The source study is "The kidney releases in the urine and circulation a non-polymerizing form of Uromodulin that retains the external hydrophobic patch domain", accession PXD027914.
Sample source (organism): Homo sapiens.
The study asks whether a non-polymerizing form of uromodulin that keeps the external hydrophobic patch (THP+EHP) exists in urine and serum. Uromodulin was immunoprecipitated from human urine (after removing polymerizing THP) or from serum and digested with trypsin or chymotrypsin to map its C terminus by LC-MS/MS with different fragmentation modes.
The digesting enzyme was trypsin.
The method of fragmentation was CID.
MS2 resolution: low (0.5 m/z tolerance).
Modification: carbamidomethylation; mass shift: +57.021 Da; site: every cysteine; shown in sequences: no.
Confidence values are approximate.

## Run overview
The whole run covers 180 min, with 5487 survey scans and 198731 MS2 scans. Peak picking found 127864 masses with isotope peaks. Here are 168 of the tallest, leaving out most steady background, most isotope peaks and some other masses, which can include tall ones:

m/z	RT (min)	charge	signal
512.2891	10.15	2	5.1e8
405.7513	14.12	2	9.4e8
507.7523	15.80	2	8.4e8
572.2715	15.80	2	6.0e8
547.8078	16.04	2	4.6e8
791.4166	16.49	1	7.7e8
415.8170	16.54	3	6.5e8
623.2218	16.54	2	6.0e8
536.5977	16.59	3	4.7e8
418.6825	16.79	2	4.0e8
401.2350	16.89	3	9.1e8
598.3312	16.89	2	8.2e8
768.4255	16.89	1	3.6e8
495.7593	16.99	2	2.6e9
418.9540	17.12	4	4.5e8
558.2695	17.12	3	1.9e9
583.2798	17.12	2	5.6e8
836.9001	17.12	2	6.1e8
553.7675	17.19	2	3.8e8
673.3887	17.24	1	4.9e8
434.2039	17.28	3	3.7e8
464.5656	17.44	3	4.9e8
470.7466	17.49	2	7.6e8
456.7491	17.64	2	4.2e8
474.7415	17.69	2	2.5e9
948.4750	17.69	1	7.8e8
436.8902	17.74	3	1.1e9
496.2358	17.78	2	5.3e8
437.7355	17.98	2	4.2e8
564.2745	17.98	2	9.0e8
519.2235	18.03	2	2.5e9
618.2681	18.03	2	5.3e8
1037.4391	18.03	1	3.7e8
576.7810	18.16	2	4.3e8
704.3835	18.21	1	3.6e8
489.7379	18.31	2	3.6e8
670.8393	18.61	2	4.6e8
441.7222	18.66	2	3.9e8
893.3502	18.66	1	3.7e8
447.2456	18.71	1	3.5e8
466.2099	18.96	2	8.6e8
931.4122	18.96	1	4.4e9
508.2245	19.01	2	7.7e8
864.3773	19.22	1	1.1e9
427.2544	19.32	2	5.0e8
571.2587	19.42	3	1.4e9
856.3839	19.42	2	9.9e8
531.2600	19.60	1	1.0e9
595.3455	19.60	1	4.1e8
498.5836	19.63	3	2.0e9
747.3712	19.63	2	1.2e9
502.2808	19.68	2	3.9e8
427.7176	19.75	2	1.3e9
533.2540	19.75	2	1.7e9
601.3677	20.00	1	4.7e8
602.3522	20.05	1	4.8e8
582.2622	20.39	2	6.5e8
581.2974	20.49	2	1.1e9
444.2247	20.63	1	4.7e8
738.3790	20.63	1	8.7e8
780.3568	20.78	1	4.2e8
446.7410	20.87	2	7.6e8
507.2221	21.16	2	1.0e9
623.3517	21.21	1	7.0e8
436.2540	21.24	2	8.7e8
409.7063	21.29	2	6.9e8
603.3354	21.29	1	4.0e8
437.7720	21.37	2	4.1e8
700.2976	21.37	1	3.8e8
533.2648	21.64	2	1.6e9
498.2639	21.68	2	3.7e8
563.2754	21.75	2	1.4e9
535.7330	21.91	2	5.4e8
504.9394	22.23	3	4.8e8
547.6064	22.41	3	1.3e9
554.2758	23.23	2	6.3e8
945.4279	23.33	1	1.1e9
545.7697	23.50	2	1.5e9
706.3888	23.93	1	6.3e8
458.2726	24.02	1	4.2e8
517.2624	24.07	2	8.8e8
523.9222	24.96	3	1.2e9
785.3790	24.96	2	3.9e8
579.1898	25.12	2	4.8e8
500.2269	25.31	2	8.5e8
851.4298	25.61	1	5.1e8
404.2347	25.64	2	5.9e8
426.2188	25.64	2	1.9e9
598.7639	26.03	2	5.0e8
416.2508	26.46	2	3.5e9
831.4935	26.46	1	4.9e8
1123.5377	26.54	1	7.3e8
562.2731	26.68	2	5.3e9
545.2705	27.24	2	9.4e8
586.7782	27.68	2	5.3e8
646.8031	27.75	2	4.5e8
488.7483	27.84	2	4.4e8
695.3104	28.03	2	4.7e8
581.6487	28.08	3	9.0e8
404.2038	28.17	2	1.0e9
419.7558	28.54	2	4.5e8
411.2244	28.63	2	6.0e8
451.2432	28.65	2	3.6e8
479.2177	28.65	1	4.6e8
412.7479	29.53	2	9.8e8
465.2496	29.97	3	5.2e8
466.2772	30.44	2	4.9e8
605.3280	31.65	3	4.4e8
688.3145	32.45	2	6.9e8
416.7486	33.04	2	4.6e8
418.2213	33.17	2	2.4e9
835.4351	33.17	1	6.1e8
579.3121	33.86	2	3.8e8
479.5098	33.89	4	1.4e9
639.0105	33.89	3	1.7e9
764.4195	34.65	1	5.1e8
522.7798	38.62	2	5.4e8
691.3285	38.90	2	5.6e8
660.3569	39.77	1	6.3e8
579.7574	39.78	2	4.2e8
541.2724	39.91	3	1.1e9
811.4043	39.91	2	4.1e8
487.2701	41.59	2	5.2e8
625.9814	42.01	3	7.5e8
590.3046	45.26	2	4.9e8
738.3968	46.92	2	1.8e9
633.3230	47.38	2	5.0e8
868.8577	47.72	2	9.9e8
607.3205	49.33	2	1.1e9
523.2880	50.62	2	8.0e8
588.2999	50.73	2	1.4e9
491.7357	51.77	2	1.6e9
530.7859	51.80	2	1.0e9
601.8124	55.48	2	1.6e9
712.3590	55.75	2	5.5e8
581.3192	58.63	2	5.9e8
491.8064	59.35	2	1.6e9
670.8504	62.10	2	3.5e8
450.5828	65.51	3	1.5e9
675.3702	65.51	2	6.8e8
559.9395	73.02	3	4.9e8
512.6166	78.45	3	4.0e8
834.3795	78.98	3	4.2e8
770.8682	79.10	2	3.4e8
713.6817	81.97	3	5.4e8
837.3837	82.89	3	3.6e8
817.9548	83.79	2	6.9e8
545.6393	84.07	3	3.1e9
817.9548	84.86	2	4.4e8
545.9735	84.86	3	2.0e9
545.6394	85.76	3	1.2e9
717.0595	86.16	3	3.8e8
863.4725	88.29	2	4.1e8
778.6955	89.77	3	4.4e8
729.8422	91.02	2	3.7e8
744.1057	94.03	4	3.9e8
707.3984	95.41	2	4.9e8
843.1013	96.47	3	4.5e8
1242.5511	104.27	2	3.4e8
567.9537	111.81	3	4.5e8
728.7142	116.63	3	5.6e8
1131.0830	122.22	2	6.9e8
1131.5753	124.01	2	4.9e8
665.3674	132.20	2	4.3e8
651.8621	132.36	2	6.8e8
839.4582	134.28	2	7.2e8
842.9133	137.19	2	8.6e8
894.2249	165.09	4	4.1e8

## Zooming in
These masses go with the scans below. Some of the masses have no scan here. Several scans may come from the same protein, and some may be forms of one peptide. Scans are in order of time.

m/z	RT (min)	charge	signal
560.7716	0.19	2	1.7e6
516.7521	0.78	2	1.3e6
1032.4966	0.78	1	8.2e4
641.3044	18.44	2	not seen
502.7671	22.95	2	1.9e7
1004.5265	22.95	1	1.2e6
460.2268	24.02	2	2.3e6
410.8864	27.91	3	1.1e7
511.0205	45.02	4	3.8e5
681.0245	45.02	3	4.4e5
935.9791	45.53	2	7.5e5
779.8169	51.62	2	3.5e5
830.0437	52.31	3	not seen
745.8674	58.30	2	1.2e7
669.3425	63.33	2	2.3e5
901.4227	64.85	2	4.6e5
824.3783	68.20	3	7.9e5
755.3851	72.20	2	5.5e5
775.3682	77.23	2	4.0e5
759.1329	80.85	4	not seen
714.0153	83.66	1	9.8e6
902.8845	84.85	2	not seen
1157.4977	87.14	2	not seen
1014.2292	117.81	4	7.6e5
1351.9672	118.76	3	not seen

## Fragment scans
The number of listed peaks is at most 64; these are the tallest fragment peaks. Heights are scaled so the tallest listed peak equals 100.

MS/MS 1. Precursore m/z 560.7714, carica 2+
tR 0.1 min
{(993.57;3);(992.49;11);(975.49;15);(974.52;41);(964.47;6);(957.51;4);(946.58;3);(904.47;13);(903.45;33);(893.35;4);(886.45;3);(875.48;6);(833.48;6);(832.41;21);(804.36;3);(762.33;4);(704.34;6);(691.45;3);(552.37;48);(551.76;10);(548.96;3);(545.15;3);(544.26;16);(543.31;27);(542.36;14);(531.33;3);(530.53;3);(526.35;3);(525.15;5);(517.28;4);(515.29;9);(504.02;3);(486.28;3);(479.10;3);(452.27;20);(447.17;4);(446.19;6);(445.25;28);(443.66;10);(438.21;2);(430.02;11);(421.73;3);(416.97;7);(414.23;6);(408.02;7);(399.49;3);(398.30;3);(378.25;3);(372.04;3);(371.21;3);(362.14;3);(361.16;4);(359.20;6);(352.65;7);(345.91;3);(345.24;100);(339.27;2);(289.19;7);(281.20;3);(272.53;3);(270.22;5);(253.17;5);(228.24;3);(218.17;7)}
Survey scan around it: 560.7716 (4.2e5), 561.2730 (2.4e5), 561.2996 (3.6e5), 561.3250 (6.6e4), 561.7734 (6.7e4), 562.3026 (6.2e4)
Sequence: RAMANCQAAK
How sure: 99%
Alternative assignments: none
Source protein: Fructose-bisphosphate aldolase B (ALDOB, P05062)
Explained peaks: 218.17 [y2] | 228.24 [b2] | 289.19 [y3] | 359.20 [b3] | 452.27 [b8 2+] | 551.76 [prec-H2O 2+] | 704.34 [b6] | 762.33 [y7] | 804.36 [a7] | 832.41 [b7] | 833.48 [b7 isotope] | 886.45 [b8-NH3] | 893.35 [y8] | 903.45 [b8] | 904.47 [b8 isotope] | 957.51 [b9-NH3] | 964.47 [y9] | 974.52 [b9] | 975.49 [b9 isotope]

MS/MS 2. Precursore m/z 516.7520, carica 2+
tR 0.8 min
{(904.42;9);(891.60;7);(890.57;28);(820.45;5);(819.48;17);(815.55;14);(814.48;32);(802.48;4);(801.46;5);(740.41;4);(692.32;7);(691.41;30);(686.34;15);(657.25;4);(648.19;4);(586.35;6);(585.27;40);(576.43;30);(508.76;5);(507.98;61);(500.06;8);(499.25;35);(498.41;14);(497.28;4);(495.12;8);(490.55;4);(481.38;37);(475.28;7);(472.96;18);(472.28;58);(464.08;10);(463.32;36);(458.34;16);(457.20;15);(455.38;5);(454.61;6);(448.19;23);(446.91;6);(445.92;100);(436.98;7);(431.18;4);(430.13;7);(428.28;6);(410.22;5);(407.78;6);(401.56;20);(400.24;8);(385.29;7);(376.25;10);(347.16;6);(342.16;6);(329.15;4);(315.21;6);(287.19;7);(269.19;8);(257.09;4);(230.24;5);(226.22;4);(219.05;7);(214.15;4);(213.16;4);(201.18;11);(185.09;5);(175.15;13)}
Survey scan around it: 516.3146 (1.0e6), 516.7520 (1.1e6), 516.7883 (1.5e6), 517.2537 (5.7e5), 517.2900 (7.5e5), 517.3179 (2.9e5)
Sequence: AANKEATQEA
How sure: 99%
Alternative assignments: none
Source protein: Fructose-bisphosphate aldolase B (ALDOB, P05062)
Explained peaks: 219.05 [y2] | 257.09 [b3] | 329.15 [y3-H2O] | 347.16 [y3] | 385.29 [b4] | 430.13 [y4-H2O] | 445.92 [y8 2+] | 448.19 [y4] | 472.28 [b9 2+ or y9-H2O 2+] | 481.38 [y9 2+] | 497.28 [b5-NH3] | 507.98 [prec-H2O 2+] | 585.27 [b6] | 586.35 [b6 isotope] | 648.19 [y6] | 686.34 [b7] | 814.48 [b8] | 815.55 [b8 isotope] | 890.57 [y8] | 891.60 [y8 isotope]

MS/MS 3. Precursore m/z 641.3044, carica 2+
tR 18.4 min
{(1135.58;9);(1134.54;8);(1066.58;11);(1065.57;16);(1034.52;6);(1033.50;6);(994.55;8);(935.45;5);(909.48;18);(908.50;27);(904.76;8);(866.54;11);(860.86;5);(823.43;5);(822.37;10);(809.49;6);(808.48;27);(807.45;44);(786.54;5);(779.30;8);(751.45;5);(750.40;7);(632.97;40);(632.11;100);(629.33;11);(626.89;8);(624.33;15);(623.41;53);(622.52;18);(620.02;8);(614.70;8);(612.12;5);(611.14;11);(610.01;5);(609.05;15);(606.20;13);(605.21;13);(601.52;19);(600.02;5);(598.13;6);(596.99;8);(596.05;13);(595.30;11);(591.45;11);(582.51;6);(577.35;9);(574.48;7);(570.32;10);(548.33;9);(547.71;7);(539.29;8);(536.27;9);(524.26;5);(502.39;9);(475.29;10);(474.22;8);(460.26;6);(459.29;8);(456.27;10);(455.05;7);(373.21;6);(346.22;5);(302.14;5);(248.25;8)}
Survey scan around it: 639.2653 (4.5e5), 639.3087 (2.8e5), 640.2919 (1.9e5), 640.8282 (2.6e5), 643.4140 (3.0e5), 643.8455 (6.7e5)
Sequence: VSDATGQ(+0.98)M(+15.99)NLTK
How sure: 60%
Alternative assignments: VSDATGQM(+15.99)N(+0.98)LTK 30%
Too few site-determining ions to place the modification firmly.
Source protein: Macrophage-capping protein (CAPG, P40121)
Explained peaks (first sequence): 248.25 [y2] | 302.14 [b3] | 373.21 [b4] | 456.27 [b5-H2O] | 474.22 [b5] | 475.29 [y4] | 548.33 [y10 2+] | 622.52 [y5] | 632.11 [prec-H2O 2+] | 779.30 [a8] | 807.45 [b8] | 1135.58 [b11]

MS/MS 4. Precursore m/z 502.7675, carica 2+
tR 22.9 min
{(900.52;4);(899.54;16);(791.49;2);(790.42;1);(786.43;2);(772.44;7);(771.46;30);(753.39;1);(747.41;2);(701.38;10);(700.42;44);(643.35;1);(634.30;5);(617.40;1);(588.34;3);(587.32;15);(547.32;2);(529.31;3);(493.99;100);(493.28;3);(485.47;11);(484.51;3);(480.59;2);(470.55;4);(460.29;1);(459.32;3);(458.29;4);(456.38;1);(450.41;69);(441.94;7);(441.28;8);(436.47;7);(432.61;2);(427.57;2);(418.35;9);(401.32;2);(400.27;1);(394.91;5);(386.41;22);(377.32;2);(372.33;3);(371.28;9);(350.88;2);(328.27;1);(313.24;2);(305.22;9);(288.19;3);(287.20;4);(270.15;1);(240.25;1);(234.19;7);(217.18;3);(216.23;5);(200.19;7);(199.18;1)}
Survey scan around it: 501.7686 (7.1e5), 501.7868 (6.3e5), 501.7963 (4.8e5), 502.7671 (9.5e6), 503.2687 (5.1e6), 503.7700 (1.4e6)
Sequence: KELSEIAQS
How sure: 99%
Alternative assignments: none
Source protein: Fructose-bisphosphate aldolase B (ALDOB, P05062)
Explained peaks: 216.23 [y2-H2O] | 234.19 [y2] | 287.20 [y3-H2O] | 305.22 [y3] | 371.28 [b3] | 372.33 [b3 isotope] | 386.41 [b7 2+] | 418.35 [y4] | 441.28 [b4-NH3] | 450.41 [b8 2+] | 458.29 [b4] | 493.99 [prec-H2O 2+] | 529.31 [y5-H2O] | 547.32 [y5] | 587.32 [b5] | 588.34 [b5 isotope] | 634.30 [y6] | 700.42 [b6] | 701.38 [b6 isotope] | 771.46 [b7] | 772.44 [b7 isotope] | 899.54 [b8] | 900.52 [b8 isotope]

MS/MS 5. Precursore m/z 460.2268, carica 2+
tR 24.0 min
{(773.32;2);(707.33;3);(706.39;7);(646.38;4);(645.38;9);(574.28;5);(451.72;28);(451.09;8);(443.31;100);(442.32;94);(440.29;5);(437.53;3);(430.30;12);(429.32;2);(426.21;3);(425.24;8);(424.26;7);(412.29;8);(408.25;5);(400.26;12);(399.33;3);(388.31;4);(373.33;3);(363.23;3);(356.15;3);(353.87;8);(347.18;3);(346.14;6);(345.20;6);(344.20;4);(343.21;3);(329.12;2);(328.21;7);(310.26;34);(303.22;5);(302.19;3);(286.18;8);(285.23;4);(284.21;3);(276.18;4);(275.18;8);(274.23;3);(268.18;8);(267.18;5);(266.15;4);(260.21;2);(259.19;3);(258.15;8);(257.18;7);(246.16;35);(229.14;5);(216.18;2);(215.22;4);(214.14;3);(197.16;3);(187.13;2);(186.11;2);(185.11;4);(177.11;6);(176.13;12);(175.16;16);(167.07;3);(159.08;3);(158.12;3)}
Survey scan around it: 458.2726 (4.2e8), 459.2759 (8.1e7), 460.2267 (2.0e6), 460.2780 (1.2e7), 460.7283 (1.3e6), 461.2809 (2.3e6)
Sequence: CNAWLQK
How sure: 65%
Alternative assignments: none
Source protein: Complement C1r subcomponent-like protein (C1RL, Q9NZP8), if the peptide is right
Explained peaks: 275.18 [y2 or b2] | 328.21 [b3-H2O] | 346.14 [b3] | 388.31 [y3] | 574.28 [y4] | 645.38 [y5] | 646.38 [y5 isotope] | 773.32 [b6]

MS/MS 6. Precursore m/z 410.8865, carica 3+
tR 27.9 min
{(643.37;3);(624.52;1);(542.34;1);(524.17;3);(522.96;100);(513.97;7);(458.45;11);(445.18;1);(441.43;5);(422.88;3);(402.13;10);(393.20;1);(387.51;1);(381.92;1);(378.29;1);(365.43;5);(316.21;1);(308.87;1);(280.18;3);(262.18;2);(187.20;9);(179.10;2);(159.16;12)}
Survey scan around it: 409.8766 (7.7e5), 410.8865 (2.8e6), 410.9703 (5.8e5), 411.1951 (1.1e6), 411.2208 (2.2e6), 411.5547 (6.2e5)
Sequence: IDSGELDIGRR
How sure: 45%
Alternative assignments: none
Source protein: Teneurin-3 (TENM3, Q9P273), if the peptide is right
Explained peaks: 187.20 [b4 2+] | 365.43 [y6 2+] | 458.45 [y8 2+]

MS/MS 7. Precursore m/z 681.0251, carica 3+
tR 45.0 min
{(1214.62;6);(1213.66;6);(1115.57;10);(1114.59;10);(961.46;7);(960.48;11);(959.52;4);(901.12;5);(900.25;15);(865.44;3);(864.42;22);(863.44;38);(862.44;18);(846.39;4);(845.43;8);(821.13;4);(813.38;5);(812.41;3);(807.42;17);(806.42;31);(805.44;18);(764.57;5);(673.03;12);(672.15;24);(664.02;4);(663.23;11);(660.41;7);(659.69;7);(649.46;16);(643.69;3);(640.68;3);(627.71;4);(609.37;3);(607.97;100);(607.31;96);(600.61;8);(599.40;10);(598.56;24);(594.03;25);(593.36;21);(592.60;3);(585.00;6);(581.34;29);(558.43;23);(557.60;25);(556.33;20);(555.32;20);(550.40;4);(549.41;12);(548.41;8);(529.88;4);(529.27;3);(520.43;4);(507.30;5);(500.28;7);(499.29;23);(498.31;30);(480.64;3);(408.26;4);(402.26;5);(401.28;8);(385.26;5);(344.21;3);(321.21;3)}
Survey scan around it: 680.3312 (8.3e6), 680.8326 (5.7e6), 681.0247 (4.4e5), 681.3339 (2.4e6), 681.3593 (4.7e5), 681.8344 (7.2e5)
Sequence: LEGTLLKPNMVTAGHACTK
How sure: 99%
Alternative assignments: none
Source protein: Fructose-bisphosphate aldolase B (ALDOB, P05062)
Explained peaks: 401.28 [b4] | 408.26 [y3] | 549.41 [b10 2+] | 581.34 [y16 3+] | 609.37 [b6-H2O] | 649.46 [b12 2+] | 764.57 [y14 2+] | 821.13 [y15 2+] | 845.43 [y8] | 846.39 [y8 isotope] | 862.44 [y16-H2O 2+] | 900.25 [y17 2+]

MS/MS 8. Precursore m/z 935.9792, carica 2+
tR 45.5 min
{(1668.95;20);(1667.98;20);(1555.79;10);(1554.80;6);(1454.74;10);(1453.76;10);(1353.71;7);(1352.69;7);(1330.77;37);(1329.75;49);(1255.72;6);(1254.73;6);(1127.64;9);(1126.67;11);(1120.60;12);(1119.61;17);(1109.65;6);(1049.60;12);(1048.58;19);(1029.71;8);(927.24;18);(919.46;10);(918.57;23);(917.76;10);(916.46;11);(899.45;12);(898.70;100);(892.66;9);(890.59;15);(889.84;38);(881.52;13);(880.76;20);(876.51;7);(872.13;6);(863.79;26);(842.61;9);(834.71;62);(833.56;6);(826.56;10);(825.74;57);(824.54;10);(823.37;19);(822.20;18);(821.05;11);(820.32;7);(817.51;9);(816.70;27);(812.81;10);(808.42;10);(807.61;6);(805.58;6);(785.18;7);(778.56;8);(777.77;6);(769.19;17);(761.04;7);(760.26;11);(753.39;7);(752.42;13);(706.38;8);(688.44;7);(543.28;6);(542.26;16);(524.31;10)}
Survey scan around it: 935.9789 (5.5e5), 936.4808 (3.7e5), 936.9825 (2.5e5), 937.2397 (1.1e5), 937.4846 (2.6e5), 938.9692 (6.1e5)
Sequence: LDQGGAPLAGTNKETTIQG
How sure: 99%
Alternative assignments: none
Source protein: Fructose-bisphosphate aldolase B (ALDOB, P05062)
Explained peaks: 524.31 [b6-H2O] | 542.26 [b6] | 543.28 [b6 isotope] | 752.42 [b8] | 753.39 [b8 isotope] | 805.58 [b9-H2O] | 822.20 [y17 2+] | 823.37 [b9] | 824.54 [b9 isotope] | 834.71 [b17 2+] | 898.70 [b18 2+] | 927.24 [prec-H2O 2+] | 1048.58 [y10] | 1049.60 [y10 isotope] | 1119.61 [y11] | 1120.60 [y11 isotope] | 1329.75 [y13] | 1330.77 [y13 isotope] | 1352.69 [b14] | 1353.71 [b14 isotope] | 1453.76 [b15] | 1454.74 [b15 isotope] | 1554.80 [b16] | 1667.98 [b17] | 1668.95 [b17 isotope]

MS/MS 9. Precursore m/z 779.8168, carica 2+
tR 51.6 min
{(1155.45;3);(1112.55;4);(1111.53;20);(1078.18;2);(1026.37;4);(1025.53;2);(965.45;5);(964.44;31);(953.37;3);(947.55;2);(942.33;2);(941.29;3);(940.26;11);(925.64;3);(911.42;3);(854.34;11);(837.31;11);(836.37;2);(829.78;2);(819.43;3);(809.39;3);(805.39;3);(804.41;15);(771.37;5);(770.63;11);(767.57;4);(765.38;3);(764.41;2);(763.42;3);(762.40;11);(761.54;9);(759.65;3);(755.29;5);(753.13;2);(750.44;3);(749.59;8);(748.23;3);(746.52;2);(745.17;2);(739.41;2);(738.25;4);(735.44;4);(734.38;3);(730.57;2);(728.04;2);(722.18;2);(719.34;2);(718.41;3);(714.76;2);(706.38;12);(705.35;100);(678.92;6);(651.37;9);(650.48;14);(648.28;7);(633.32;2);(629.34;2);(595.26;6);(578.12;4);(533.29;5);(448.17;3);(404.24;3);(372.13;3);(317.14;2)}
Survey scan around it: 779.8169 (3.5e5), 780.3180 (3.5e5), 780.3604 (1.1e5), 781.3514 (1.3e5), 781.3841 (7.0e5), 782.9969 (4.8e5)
Sequence: SDNMFCVGDETQR
How sure: 99%
Alternative assignments: none
Source protein: Complement C1r subcomponent-like protein (C1RL, Q9NZP8)
Explained peaks: 317.14 [b3] | 404.24 [y3] | 448.17 [b4] | 533.29 [y4] | 595.26 [b5] | 648.28 [y5] | 705.35 [y6] | 706.38 [y6 isotope] | 738.25 [b6-NH3] | 739.41 [b6-NH3 isotope] | 755.29 [b6] | 770.63 [prec-H2O 2+] | 804.41 [y7] | 805.39 [y7 isotope] | 836.37 [b7-H2O] | 837.31 [b7-NH3] | 854.34 [b7] | 911.42 [b8] | 964.44 [y8] | 965.45 [y8 isotope] | 1026.37 [b9] | 1111.53 [y9] | 1112.55 [y9 isotope] | 1155.45 [b10]

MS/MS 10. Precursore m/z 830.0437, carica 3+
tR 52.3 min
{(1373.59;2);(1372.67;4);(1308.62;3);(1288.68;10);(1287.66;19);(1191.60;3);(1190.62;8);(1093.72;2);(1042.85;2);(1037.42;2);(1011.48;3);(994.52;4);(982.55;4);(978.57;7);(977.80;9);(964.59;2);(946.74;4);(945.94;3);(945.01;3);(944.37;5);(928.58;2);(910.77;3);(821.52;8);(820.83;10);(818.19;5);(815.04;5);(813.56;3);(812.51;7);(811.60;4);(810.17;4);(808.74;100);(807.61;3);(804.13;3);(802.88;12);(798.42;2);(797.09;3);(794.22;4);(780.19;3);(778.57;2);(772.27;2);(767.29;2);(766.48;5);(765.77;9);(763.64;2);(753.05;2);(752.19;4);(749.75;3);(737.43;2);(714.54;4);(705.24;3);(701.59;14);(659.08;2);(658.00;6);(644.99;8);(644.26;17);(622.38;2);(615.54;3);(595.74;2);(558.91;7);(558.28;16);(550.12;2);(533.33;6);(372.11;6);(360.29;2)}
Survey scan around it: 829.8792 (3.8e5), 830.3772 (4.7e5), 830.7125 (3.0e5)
Sequence: RQRPEVFSDNM(+15.99)FCVGDETQR with an M+1 precursor
How sure: 90%
Alternative assignments: none
Source protein: Complement C1r subcomponent-like protein (C1RL, Q9NZP8)
Explained peaks: 533.33 [y4] | 558.28 [b9 2+] | 615.54 [b10 2+] | 705.24 [y6] | 765.77 [b19-H2O 3+] | 766.48 [b6] | 767.29 [b6 isotope] | 964.59 [y8] | 977.80 [b16 2+] | 982.55 [b8-H2O] | 1372.67 [y11] | 1373.59 [y11 isotope]

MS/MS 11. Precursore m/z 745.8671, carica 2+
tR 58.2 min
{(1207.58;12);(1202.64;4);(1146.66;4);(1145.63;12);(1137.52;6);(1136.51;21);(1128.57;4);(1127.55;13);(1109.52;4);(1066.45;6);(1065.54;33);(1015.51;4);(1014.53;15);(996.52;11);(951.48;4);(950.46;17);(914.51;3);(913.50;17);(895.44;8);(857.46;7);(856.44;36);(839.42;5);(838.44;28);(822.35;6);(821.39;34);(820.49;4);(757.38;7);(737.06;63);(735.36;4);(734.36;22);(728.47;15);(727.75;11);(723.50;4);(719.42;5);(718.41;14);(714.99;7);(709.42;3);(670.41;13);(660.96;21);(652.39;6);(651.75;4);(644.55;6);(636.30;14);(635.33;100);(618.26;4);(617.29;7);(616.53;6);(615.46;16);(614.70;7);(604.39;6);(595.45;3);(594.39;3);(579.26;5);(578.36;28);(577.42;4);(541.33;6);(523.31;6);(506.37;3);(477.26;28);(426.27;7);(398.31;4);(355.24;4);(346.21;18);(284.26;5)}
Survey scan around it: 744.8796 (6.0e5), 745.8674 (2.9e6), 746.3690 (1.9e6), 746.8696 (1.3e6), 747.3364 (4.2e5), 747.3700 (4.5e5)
Sequence: GILAADESVGTMGNR
How sure: 99%
Alternative assignments: none
Source protein: Fructose-bisphosphate aldolase B (ALDOB, P05062)
Explained peaks: 284.26 [b3] | 346.21 [y3] | 355.24 [b4] | 398.31 [a5] | 426.27 [b5] | 477.26 [y4] | 523.31 [b6-H2O] | 541.33 [b6] | 578.36 [y5] | 579.26 [y5 isotope] | 604.39 [y12 2+] | 617.29 [y6-H2O] | 635.33 [y6] | 636.30 [y6 isotope] | 652.39 [b7-H2O] | 660.96 [y13 2+] | 670.41 [b7] | 734.36 [y7] | 735.36 [y7 isotope] | 737.06 [prec-H2O 2+] | 757.38 [b8] | 821.39 [y8] | 822.35 [y8 isotope] | 838.44 [b9-H2O] | 839.42 [b9-H2O isotope] | 856.44 [b9] | 857.46 [b9 isotope] | 895.44 [b10-H2O] | 913.50 [b10] | 914.51 [b10 isotope] | 950.46 [y9] | 951.48 [y9 isotope] | 996.52 [b11-H2O] | 1014.53 [b11] | 1015.51 [b11 isotope] | 1065.54 [y10] | 1066.45 [y10 isotope] | 1127.55 [b12-H2O] | 1128.57 [b12-H2O isotope] | 1136.51 [y11] | 1137.52 [y11 isotope] | 1145.63 [b12] | 1146.66 [b12 isotope] | 1202.64 [b13] | 1207.58 [y12]

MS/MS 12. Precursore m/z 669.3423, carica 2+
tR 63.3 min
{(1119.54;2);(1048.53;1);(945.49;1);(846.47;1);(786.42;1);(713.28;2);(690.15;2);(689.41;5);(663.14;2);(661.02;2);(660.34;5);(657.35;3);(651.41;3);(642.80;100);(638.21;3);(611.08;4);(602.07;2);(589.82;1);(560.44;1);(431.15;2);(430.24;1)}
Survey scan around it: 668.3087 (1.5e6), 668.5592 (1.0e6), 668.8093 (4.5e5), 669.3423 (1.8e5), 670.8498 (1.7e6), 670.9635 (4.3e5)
Sequence: KYTPEQVAMATV
How sure: 90%
Alternative assignments: none
Source protein: Fructose-bisphosphate aldolase B (ALDOB, P05062)
Explained peaks: 611.08 [b11 2+] | 660.34 [prec-H2O 2+] | 846.47 [b7] | 1048.53 [b9] | 1119.54 [b10]

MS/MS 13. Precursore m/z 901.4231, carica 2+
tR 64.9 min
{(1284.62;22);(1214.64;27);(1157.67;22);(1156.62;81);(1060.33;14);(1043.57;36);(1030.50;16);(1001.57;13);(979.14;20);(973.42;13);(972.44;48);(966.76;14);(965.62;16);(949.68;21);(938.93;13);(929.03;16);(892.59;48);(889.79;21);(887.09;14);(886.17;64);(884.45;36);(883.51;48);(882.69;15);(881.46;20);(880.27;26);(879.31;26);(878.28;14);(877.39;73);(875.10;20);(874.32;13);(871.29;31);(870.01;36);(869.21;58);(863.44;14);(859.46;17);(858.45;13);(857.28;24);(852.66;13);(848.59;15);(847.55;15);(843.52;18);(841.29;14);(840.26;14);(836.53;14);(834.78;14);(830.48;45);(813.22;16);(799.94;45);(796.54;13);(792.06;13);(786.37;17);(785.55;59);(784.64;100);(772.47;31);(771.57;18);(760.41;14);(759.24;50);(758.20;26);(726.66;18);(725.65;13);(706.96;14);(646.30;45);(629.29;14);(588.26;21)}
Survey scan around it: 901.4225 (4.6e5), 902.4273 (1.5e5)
Sequence: IADQCPSSLAIQENANA
How sure: 90%
Alternative assignments: none
Source protein: Fructose-bisphosphate aldolase B (ALDOB, P05062)
Explained peaks: 588.26 [b5] | 629.29 [y6-NH3] | 646.30 [y6] | 772.47 [b7] | 830.48 [y8] | 841.29 [b8-H2O] | 859.46 [b8] | 892.59 [prec-H2O 2+] | 972.44 [b9] | 973.42 [b9 isotope] | 1030.50 [y10] | 1043.57 [b10] | 1156.62 [b11] | 1157.67 [b11 isotope] | 1214.64 [y12] | 1284.62 [b12]

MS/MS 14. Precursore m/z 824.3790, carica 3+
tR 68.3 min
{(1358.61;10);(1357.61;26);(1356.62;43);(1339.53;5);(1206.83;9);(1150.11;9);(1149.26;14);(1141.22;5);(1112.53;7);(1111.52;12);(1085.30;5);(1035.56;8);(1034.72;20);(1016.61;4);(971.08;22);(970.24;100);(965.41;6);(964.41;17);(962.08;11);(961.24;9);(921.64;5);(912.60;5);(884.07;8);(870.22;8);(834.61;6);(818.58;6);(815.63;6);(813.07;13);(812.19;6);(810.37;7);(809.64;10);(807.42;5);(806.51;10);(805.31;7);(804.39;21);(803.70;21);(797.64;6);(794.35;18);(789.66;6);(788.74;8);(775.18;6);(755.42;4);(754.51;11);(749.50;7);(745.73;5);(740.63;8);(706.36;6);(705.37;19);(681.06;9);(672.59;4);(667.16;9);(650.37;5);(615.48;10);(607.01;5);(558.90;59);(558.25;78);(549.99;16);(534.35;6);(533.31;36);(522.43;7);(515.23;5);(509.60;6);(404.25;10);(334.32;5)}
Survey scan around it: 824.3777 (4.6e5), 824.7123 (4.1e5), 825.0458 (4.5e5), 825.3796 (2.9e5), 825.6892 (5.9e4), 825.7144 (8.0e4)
Relative to scan 9, the neutral mass is about 912.50 Da heavier. Recurring here: that scan's y3, y4, y6, y7, y8 and y9.
Sequence: RQRPEVFSDNMFCVGDETQR
How sure: 99%
Alternative assignments: none
Source protein: Complement C1r subcomponent-like protein (C1RL, Q9NZP8)
Explained peaks: 334.32 [b5 2+] | 404.25 [y3] | 515.23 [y4-H2O] | 533.31 [y4] | 534.35 [y4 isotope] | 558.25 [b9 2+] | 615.48 [b10 2+] | 650.37 [b5-NH3] | 681.06 [b11 2+] | 705.37 [y6] | 706.36 [y6 isotope] | 749.50 [b6-NH3] | 754.51 [b12 2+] | 804.39 [y7] | 805.31 [y7 isotope] | 834.61 [b13 2+] | 884.07 [b14 2+] | 912.60 [b15 2+] | 964.41 [y8] | 965.41 [y8 isotope] | 970.24 [b16 2+] | 1034.72 [b17 2+] | 1111.52 [y9] | 1112.53 [y9 isotope] | 1149.26 [b19 2+ or y19-H2O 2+] | 1339.53 [y11-NH3] | 1356.62 [y11] | 1357.61 [y11 isotope]

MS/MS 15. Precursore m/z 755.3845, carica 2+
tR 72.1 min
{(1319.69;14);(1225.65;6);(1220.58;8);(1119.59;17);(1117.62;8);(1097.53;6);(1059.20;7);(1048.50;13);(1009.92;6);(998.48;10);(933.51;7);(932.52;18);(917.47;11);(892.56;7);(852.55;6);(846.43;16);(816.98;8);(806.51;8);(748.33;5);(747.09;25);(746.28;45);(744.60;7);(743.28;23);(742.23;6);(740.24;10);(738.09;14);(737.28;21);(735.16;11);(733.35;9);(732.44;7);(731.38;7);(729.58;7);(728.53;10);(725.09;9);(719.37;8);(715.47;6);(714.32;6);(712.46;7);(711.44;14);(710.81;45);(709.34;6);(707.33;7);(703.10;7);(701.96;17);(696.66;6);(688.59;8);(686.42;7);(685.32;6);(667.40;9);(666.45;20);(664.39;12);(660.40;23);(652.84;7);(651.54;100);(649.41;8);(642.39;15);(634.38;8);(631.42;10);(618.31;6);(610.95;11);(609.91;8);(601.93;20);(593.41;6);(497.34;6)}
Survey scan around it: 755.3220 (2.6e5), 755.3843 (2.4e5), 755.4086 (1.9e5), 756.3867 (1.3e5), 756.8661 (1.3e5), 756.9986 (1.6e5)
Compared with scan 12, the neutral mass is about 172.08 Da heavier. The peaks in common include scan 12's b7, b9, b10 and b11 2+.
Sequence: KYTPEQVAMATVTA
How sure: 99%
Alternative assignments: none
Source protein: Fructose-bisphosphate aldolase B (ALDOB, P05062)
Explained peaks: 593.41 [y6] | 610.95 [b11 2+] | 651.54 [b12-H2O 2+] | 660.40 [b12 2+] | 664.39 [y7] | 710.81 [b13 2+] | 719.37 [a6] | 746.28 [prec-H2O 2+] | 846.43 [b7] | 917.47 [b8] | 1048.50 [b9] | 1117.62 [y11] | 1119.59 [b10] | 1220.58 [b11] | 1319.69 [b12]

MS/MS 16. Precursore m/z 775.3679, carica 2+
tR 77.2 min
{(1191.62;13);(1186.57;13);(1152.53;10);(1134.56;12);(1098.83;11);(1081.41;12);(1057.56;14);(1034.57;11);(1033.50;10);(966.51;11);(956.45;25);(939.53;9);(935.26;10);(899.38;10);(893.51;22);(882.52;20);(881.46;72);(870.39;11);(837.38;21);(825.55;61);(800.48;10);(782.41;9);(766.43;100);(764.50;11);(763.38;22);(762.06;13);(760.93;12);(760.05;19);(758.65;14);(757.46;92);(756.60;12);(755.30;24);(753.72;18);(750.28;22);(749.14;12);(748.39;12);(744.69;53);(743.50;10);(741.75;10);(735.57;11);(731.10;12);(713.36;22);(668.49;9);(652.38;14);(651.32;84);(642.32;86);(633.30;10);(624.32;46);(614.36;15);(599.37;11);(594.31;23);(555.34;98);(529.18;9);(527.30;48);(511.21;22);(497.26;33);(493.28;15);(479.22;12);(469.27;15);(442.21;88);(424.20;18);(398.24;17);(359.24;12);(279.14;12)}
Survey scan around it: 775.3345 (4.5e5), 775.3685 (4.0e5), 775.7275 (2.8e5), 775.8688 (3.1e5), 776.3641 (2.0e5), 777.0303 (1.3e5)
Sequence: (+43.01)-GILAADESVGTM(+15.99)GNR
How sure: 90%
Alternative assignments: none
Source protein: Fructose-bisphosphate aldolase B (ALDOB, P05062)
Explained peaks: 398.24 [b4] | 469.27 [b5] | 493.28 [y4] | 594.31 [y5] | 633.30 [y6-H2O] | 651.32 [y6] | 652.38 [y6 isotope] | 713.36 [b7] | 750.28 [y7] | 766.43 [prec-H2O 2+] | 782.41 [b8-H2O] | 800.48 [b8] | 837.38 [y8] | 881.46 [b9-H2O] | 882.52 [b9-H2O isotope] | 899.38 [b9] | 956.45 [b10] | 966.51 [y9] | 1057.56 [b11] | 1081.41 [y10] | 1152.53 [y11] | 1186.57 [b12-H2O]

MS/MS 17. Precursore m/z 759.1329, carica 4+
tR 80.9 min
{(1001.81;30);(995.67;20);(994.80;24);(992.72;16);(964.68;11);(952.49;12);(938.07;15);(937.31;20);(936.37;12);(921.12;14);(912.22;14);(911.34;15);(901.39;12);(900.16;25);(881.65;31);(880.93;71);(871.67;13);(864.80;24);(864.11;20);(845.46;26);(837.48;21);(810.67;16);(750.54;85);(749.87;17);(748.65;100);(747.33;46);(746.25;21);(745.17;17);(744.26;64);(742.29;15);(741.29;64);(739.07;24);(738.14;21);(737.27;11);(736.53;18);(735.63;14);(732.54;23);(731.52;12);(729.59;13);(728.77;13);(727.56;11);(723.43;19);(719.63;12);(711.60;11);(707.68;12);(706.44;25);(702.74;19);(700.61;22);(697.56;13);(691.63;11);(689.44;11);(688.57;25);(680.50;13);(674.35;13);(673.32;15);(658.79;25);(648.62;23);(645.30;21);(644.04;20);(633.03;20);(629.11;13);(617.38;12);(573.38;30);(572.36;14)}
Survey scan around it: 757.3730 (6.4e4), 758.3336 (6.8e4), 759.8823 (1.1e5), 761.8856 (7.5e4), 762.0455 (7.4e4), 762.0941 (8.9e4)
Sequence: not identified

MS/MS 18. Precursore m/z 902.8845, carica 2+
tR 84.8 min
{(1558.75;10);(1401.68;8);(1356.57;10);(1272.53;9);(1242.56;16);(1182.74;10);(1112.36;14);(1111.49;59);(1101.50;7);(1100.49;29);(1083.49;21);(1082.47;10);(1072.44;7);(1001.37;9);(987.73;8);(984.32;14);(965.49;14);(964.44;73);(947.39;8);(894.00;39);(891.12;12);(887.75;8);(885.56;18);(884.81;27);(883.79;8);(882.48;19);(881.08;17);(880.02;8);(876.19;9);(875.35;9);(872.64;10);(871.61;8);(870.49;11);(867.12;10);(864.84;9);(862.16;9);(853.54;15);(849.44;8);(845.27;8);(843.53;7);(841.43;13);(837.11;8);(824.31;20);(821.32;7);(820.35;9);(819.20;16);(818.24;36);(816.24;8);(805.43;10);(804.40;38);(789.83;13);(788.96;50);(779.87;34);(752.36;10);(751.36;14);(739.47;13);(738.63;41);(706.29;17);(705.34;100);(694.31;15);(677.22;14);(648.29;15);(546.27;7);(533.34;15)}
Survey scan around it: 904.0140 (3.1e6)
Against scan 9, the neutral mass is about 246.14 Da heavier. Recurring here: scan 9's y4, y5, y6, y7, y8 and y9. Shifted by that mass: that scan's b4 to 694.31 (b6 here), b5 to 841.43 (b7 here), b6 to 1001.37 (b8 here), b7 to 1100.49 (b9 here), b9 to 1272.53 (b11 here).
Sequence: VFSDNMFCVGDETQR
How sure: 99%
Alternative assignments: none
Source protein: Complement C1r subcomponent-like protein (C1RL, Q9NZP8)
Explained peaks: 533.34 [y4] | 546.27 [b5-NH3] | 648.29 [y5] | 677.22 [b6-NH3] | 694.31 [b6] | 705.34 [y6] | 706.29 [y6 isotope] | 779.87 [y13 2+] | 804.40 [y7] | 805.43 [y7 isotope] | 824.31 [b7-NH3] | 841.43 [b7] | 853.54 [y14 2+] | 894.00 [prec-H2O 2+] | 947.39 [y8-NH3] | 964.44 [y8] | 965.49 [y8 isotope] | 984.32 [b8-NH3] | 1001.37 [b8] | 1072.44 [a9] | 1082.47 [b9-H2O] | 1083.49 [b9-NH3] | 1100.49 [b9] | 1101.50 [b9 isotope] | 1111.49 [y9] | 1112.36 [y9 isotope] | 1242.56 [y10] | 1272.53 [b11] | 1356.57 [y11] | 1401.68 [b12] | 1558.75 [y13]

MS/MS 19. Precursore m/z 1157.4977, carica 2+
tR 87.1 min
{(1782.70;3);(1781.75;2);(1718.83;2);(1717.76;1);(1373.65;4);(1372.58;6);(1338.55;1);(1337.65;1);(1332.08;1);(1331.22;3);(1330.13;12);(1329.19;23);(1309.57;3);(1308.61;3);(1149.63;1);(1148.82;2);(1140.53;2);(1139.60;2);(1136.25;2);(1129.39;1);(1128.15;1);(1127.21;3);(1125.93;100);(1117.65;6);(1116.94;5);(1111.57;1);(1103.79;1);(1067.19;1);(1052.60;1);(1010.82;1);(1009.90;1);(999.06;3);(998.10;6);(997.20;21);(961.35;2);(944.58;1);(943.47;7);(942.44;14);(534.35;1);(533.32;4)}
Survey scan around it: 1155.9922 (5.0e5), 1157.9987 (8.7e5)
Sequence: (-17.03)-QRPEVFSDNM(+15.99)FCVGDETQR
How sure: 60%
Alternative assignments: none
Source protein: Complement C1r subcomponent-like protein (C1RL, Q9NZP8), if the peptide is right
Explained peaks: 533.32 [y4] | 534.35 [y4 isotope] | 942.44 [b8] | 943.47 [b8 isotope] | 1372.58 [y11] | 1373.65 [y11 isotope] | 1781.75 [b15]

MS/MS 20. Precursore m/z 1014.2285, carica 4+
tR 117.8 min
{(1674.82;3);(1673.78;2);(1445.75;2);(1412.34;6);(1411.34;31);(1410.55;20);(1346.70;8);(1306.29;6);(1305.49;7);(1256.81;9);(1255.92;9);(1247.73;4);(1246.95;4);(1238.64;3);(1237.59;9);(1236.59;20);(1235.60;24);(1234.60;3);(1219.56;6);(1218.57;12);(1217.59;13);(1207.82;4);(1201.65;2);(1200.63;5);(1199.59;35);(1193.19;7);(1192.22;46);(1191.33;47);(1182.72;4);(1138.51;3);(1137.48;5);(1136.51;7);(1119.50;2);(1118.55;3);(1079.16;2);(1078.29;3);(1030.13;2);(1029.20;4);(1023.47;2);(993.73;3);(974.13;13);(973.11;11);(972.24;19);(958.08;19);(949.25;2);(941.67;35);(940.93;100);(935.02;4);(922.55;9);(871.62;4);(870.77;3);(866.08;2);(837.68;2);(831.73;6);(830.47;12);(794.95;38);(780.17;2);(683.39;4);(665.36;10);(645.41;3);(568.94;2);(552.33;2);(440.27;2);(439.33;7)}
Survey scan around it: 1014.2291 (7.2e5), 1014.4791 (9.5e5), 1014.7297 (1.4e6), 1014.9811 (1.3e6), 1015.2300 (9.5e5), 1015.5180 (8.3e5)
Sequence: YASICQQN(+0.98)GLVPIVEPEVIPDGDHDLEHCQYVTEK
How sure: 75%
Alternative assignments: YASICQ(+0.98)QNGLVPIVEPEVIPDGDHDLEHCQYVTEK 5%; YASICQQ(+0.98)NGLVPIVEPEVIPDGDHDLEHCQYVTEK 5%
Too few site-determining ions to place the modification firmly.
Source protein: Fructose-bisphosphate aldolase B (ALDOB, P05062)
Explained peaks (first sequence): 866.08 [y14 2+] | 940.93 [y24 3+] | 941.67 [b17-H2O 2+] | 972.24 [y16 2+] | 1023.47 [b9] | 1078.29 [y18 2+] | 1118.55 [b10-H2O] | 1136.51 [b10] | 1137.48 [b10 isotope] | 1191.33 [b22 2+ or y20 2+] | 1217.59 [b11-H2O] | 1235.60 [b11] | 1236.59 [b11 isotope] | 1255.92 [y21 2+] | 1410.55 [y24 2+] | 1445.75 [b13]

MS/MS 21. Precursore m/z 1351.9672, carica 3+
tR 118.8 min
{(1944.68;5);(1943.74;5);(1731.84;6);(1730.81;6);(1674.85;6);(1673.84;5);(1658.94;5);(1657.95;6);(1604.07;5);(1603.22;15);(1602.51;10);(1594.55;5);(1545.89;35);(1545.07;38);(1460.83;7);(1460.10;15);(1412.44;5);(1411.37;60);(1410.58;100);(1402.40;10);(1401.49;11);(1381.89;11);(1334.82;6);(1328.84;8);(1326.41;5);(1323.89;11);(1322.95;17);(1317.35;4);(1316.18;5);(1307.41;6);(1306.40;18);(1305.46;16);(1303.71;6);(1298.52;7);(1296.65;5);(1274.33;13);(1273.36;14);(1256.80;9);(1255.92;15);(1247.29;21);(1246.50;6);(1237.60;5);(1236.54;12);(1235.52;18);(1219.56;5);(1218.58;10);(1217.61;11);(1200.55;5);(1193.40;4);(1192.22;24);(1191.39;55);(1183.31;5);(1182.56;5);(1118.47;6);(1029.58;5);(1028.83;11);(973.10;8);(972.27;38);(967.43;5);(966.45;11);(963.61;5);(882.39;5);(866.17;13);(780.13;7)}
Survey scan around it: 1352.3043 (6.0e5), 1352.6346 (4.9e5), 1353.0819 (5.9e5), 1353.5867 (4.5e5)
Sequence: no reliable match

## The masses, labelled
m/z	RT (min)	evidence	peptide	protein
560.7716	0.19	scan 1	RAMANCQAAK	ALDOB
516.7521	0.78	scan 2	AANKEATQEA	ALDOB
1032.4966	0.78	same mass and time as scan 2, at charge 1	AANKEATQEA	ALDOB
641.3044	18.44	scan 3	VSDATGQ(+0.98)M(+15.99)NLTK (site uncertain)	CAPG
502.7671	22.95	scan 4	KELSEIAQS	ALDOB
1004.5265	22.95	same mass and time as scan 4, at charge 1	KELSEIAQS	ALDOB
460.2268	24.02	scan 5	CNAWLQK (uncertain)	C1RL, if the peptide is right
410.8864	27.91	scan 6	IDSGELDIGRR (only a guess)	TENM3, if the peptide is right
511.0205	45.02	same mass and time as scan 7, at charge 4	LEGTLLKPNMVTAGHACTK	ALDOB
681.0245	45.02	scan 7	LEGTLLKPNMVTAGHACTK	ALDOB
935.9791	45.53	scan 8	LDQGGAPLAGTNKETTIQG	ALDOB
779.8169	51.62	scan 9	SDNMFCVGDETQR	C1RL
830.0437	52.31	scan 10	RQRPEVFSDNM(+15.99)FCVGDETQR with an M+1 precursor	C1RL
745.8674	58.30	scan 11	GILAADESVGTMGNR	ALDOB
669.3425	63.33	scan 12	KYTPEQVAMATV	ALDOB
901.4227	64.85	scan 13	IADQCPSSLAIQENANA	ALDOB
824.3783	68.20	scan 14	RQRPEVFSDNMFCVGDETQR	C1RL
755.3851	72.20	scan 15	KYTPEQVAMATVTA	ALDOB
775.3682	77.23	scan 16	(+43.01)-GILAADESVGTM(+15.99)GNR	ALDOB
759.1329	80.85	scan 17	no label	-
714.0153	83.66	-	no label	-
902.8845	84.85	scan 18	VFSDNMFCVGDETQR	C1RL
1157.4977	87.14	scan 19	(-17.03)-QRPEVFSDNM(+15.99)FCVGDETQR (uncertain)	C1RL, if the peptide is right
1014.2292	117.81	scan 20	YASICQQN(+0.98)GLVPIVEPEVIPDGDHDLEHCQYVTEK (site uncertain)	ALDOB
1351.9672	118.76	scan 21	no label	-

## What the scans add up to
- Scans 1, 2, 4, 7, 8, 11, 12, 13, 15, 16 and 20: 10 peptides of Fructose-bisphosphate aldolase B (ALDOB, P05062). These scans cover residues 14-22, 29-43, 109-127, 154-170, 174-208, 224-256, 318-327 and 331-340 of its 364 residues.
- Scans 9, 10, 14 and 18: 3 peptides of Complement C1r subcomponent-like protein (C1RL, Q9NZP8). These scans cover residues 409-428 of its 487 residues. Scans 5 and 19 may belong here too.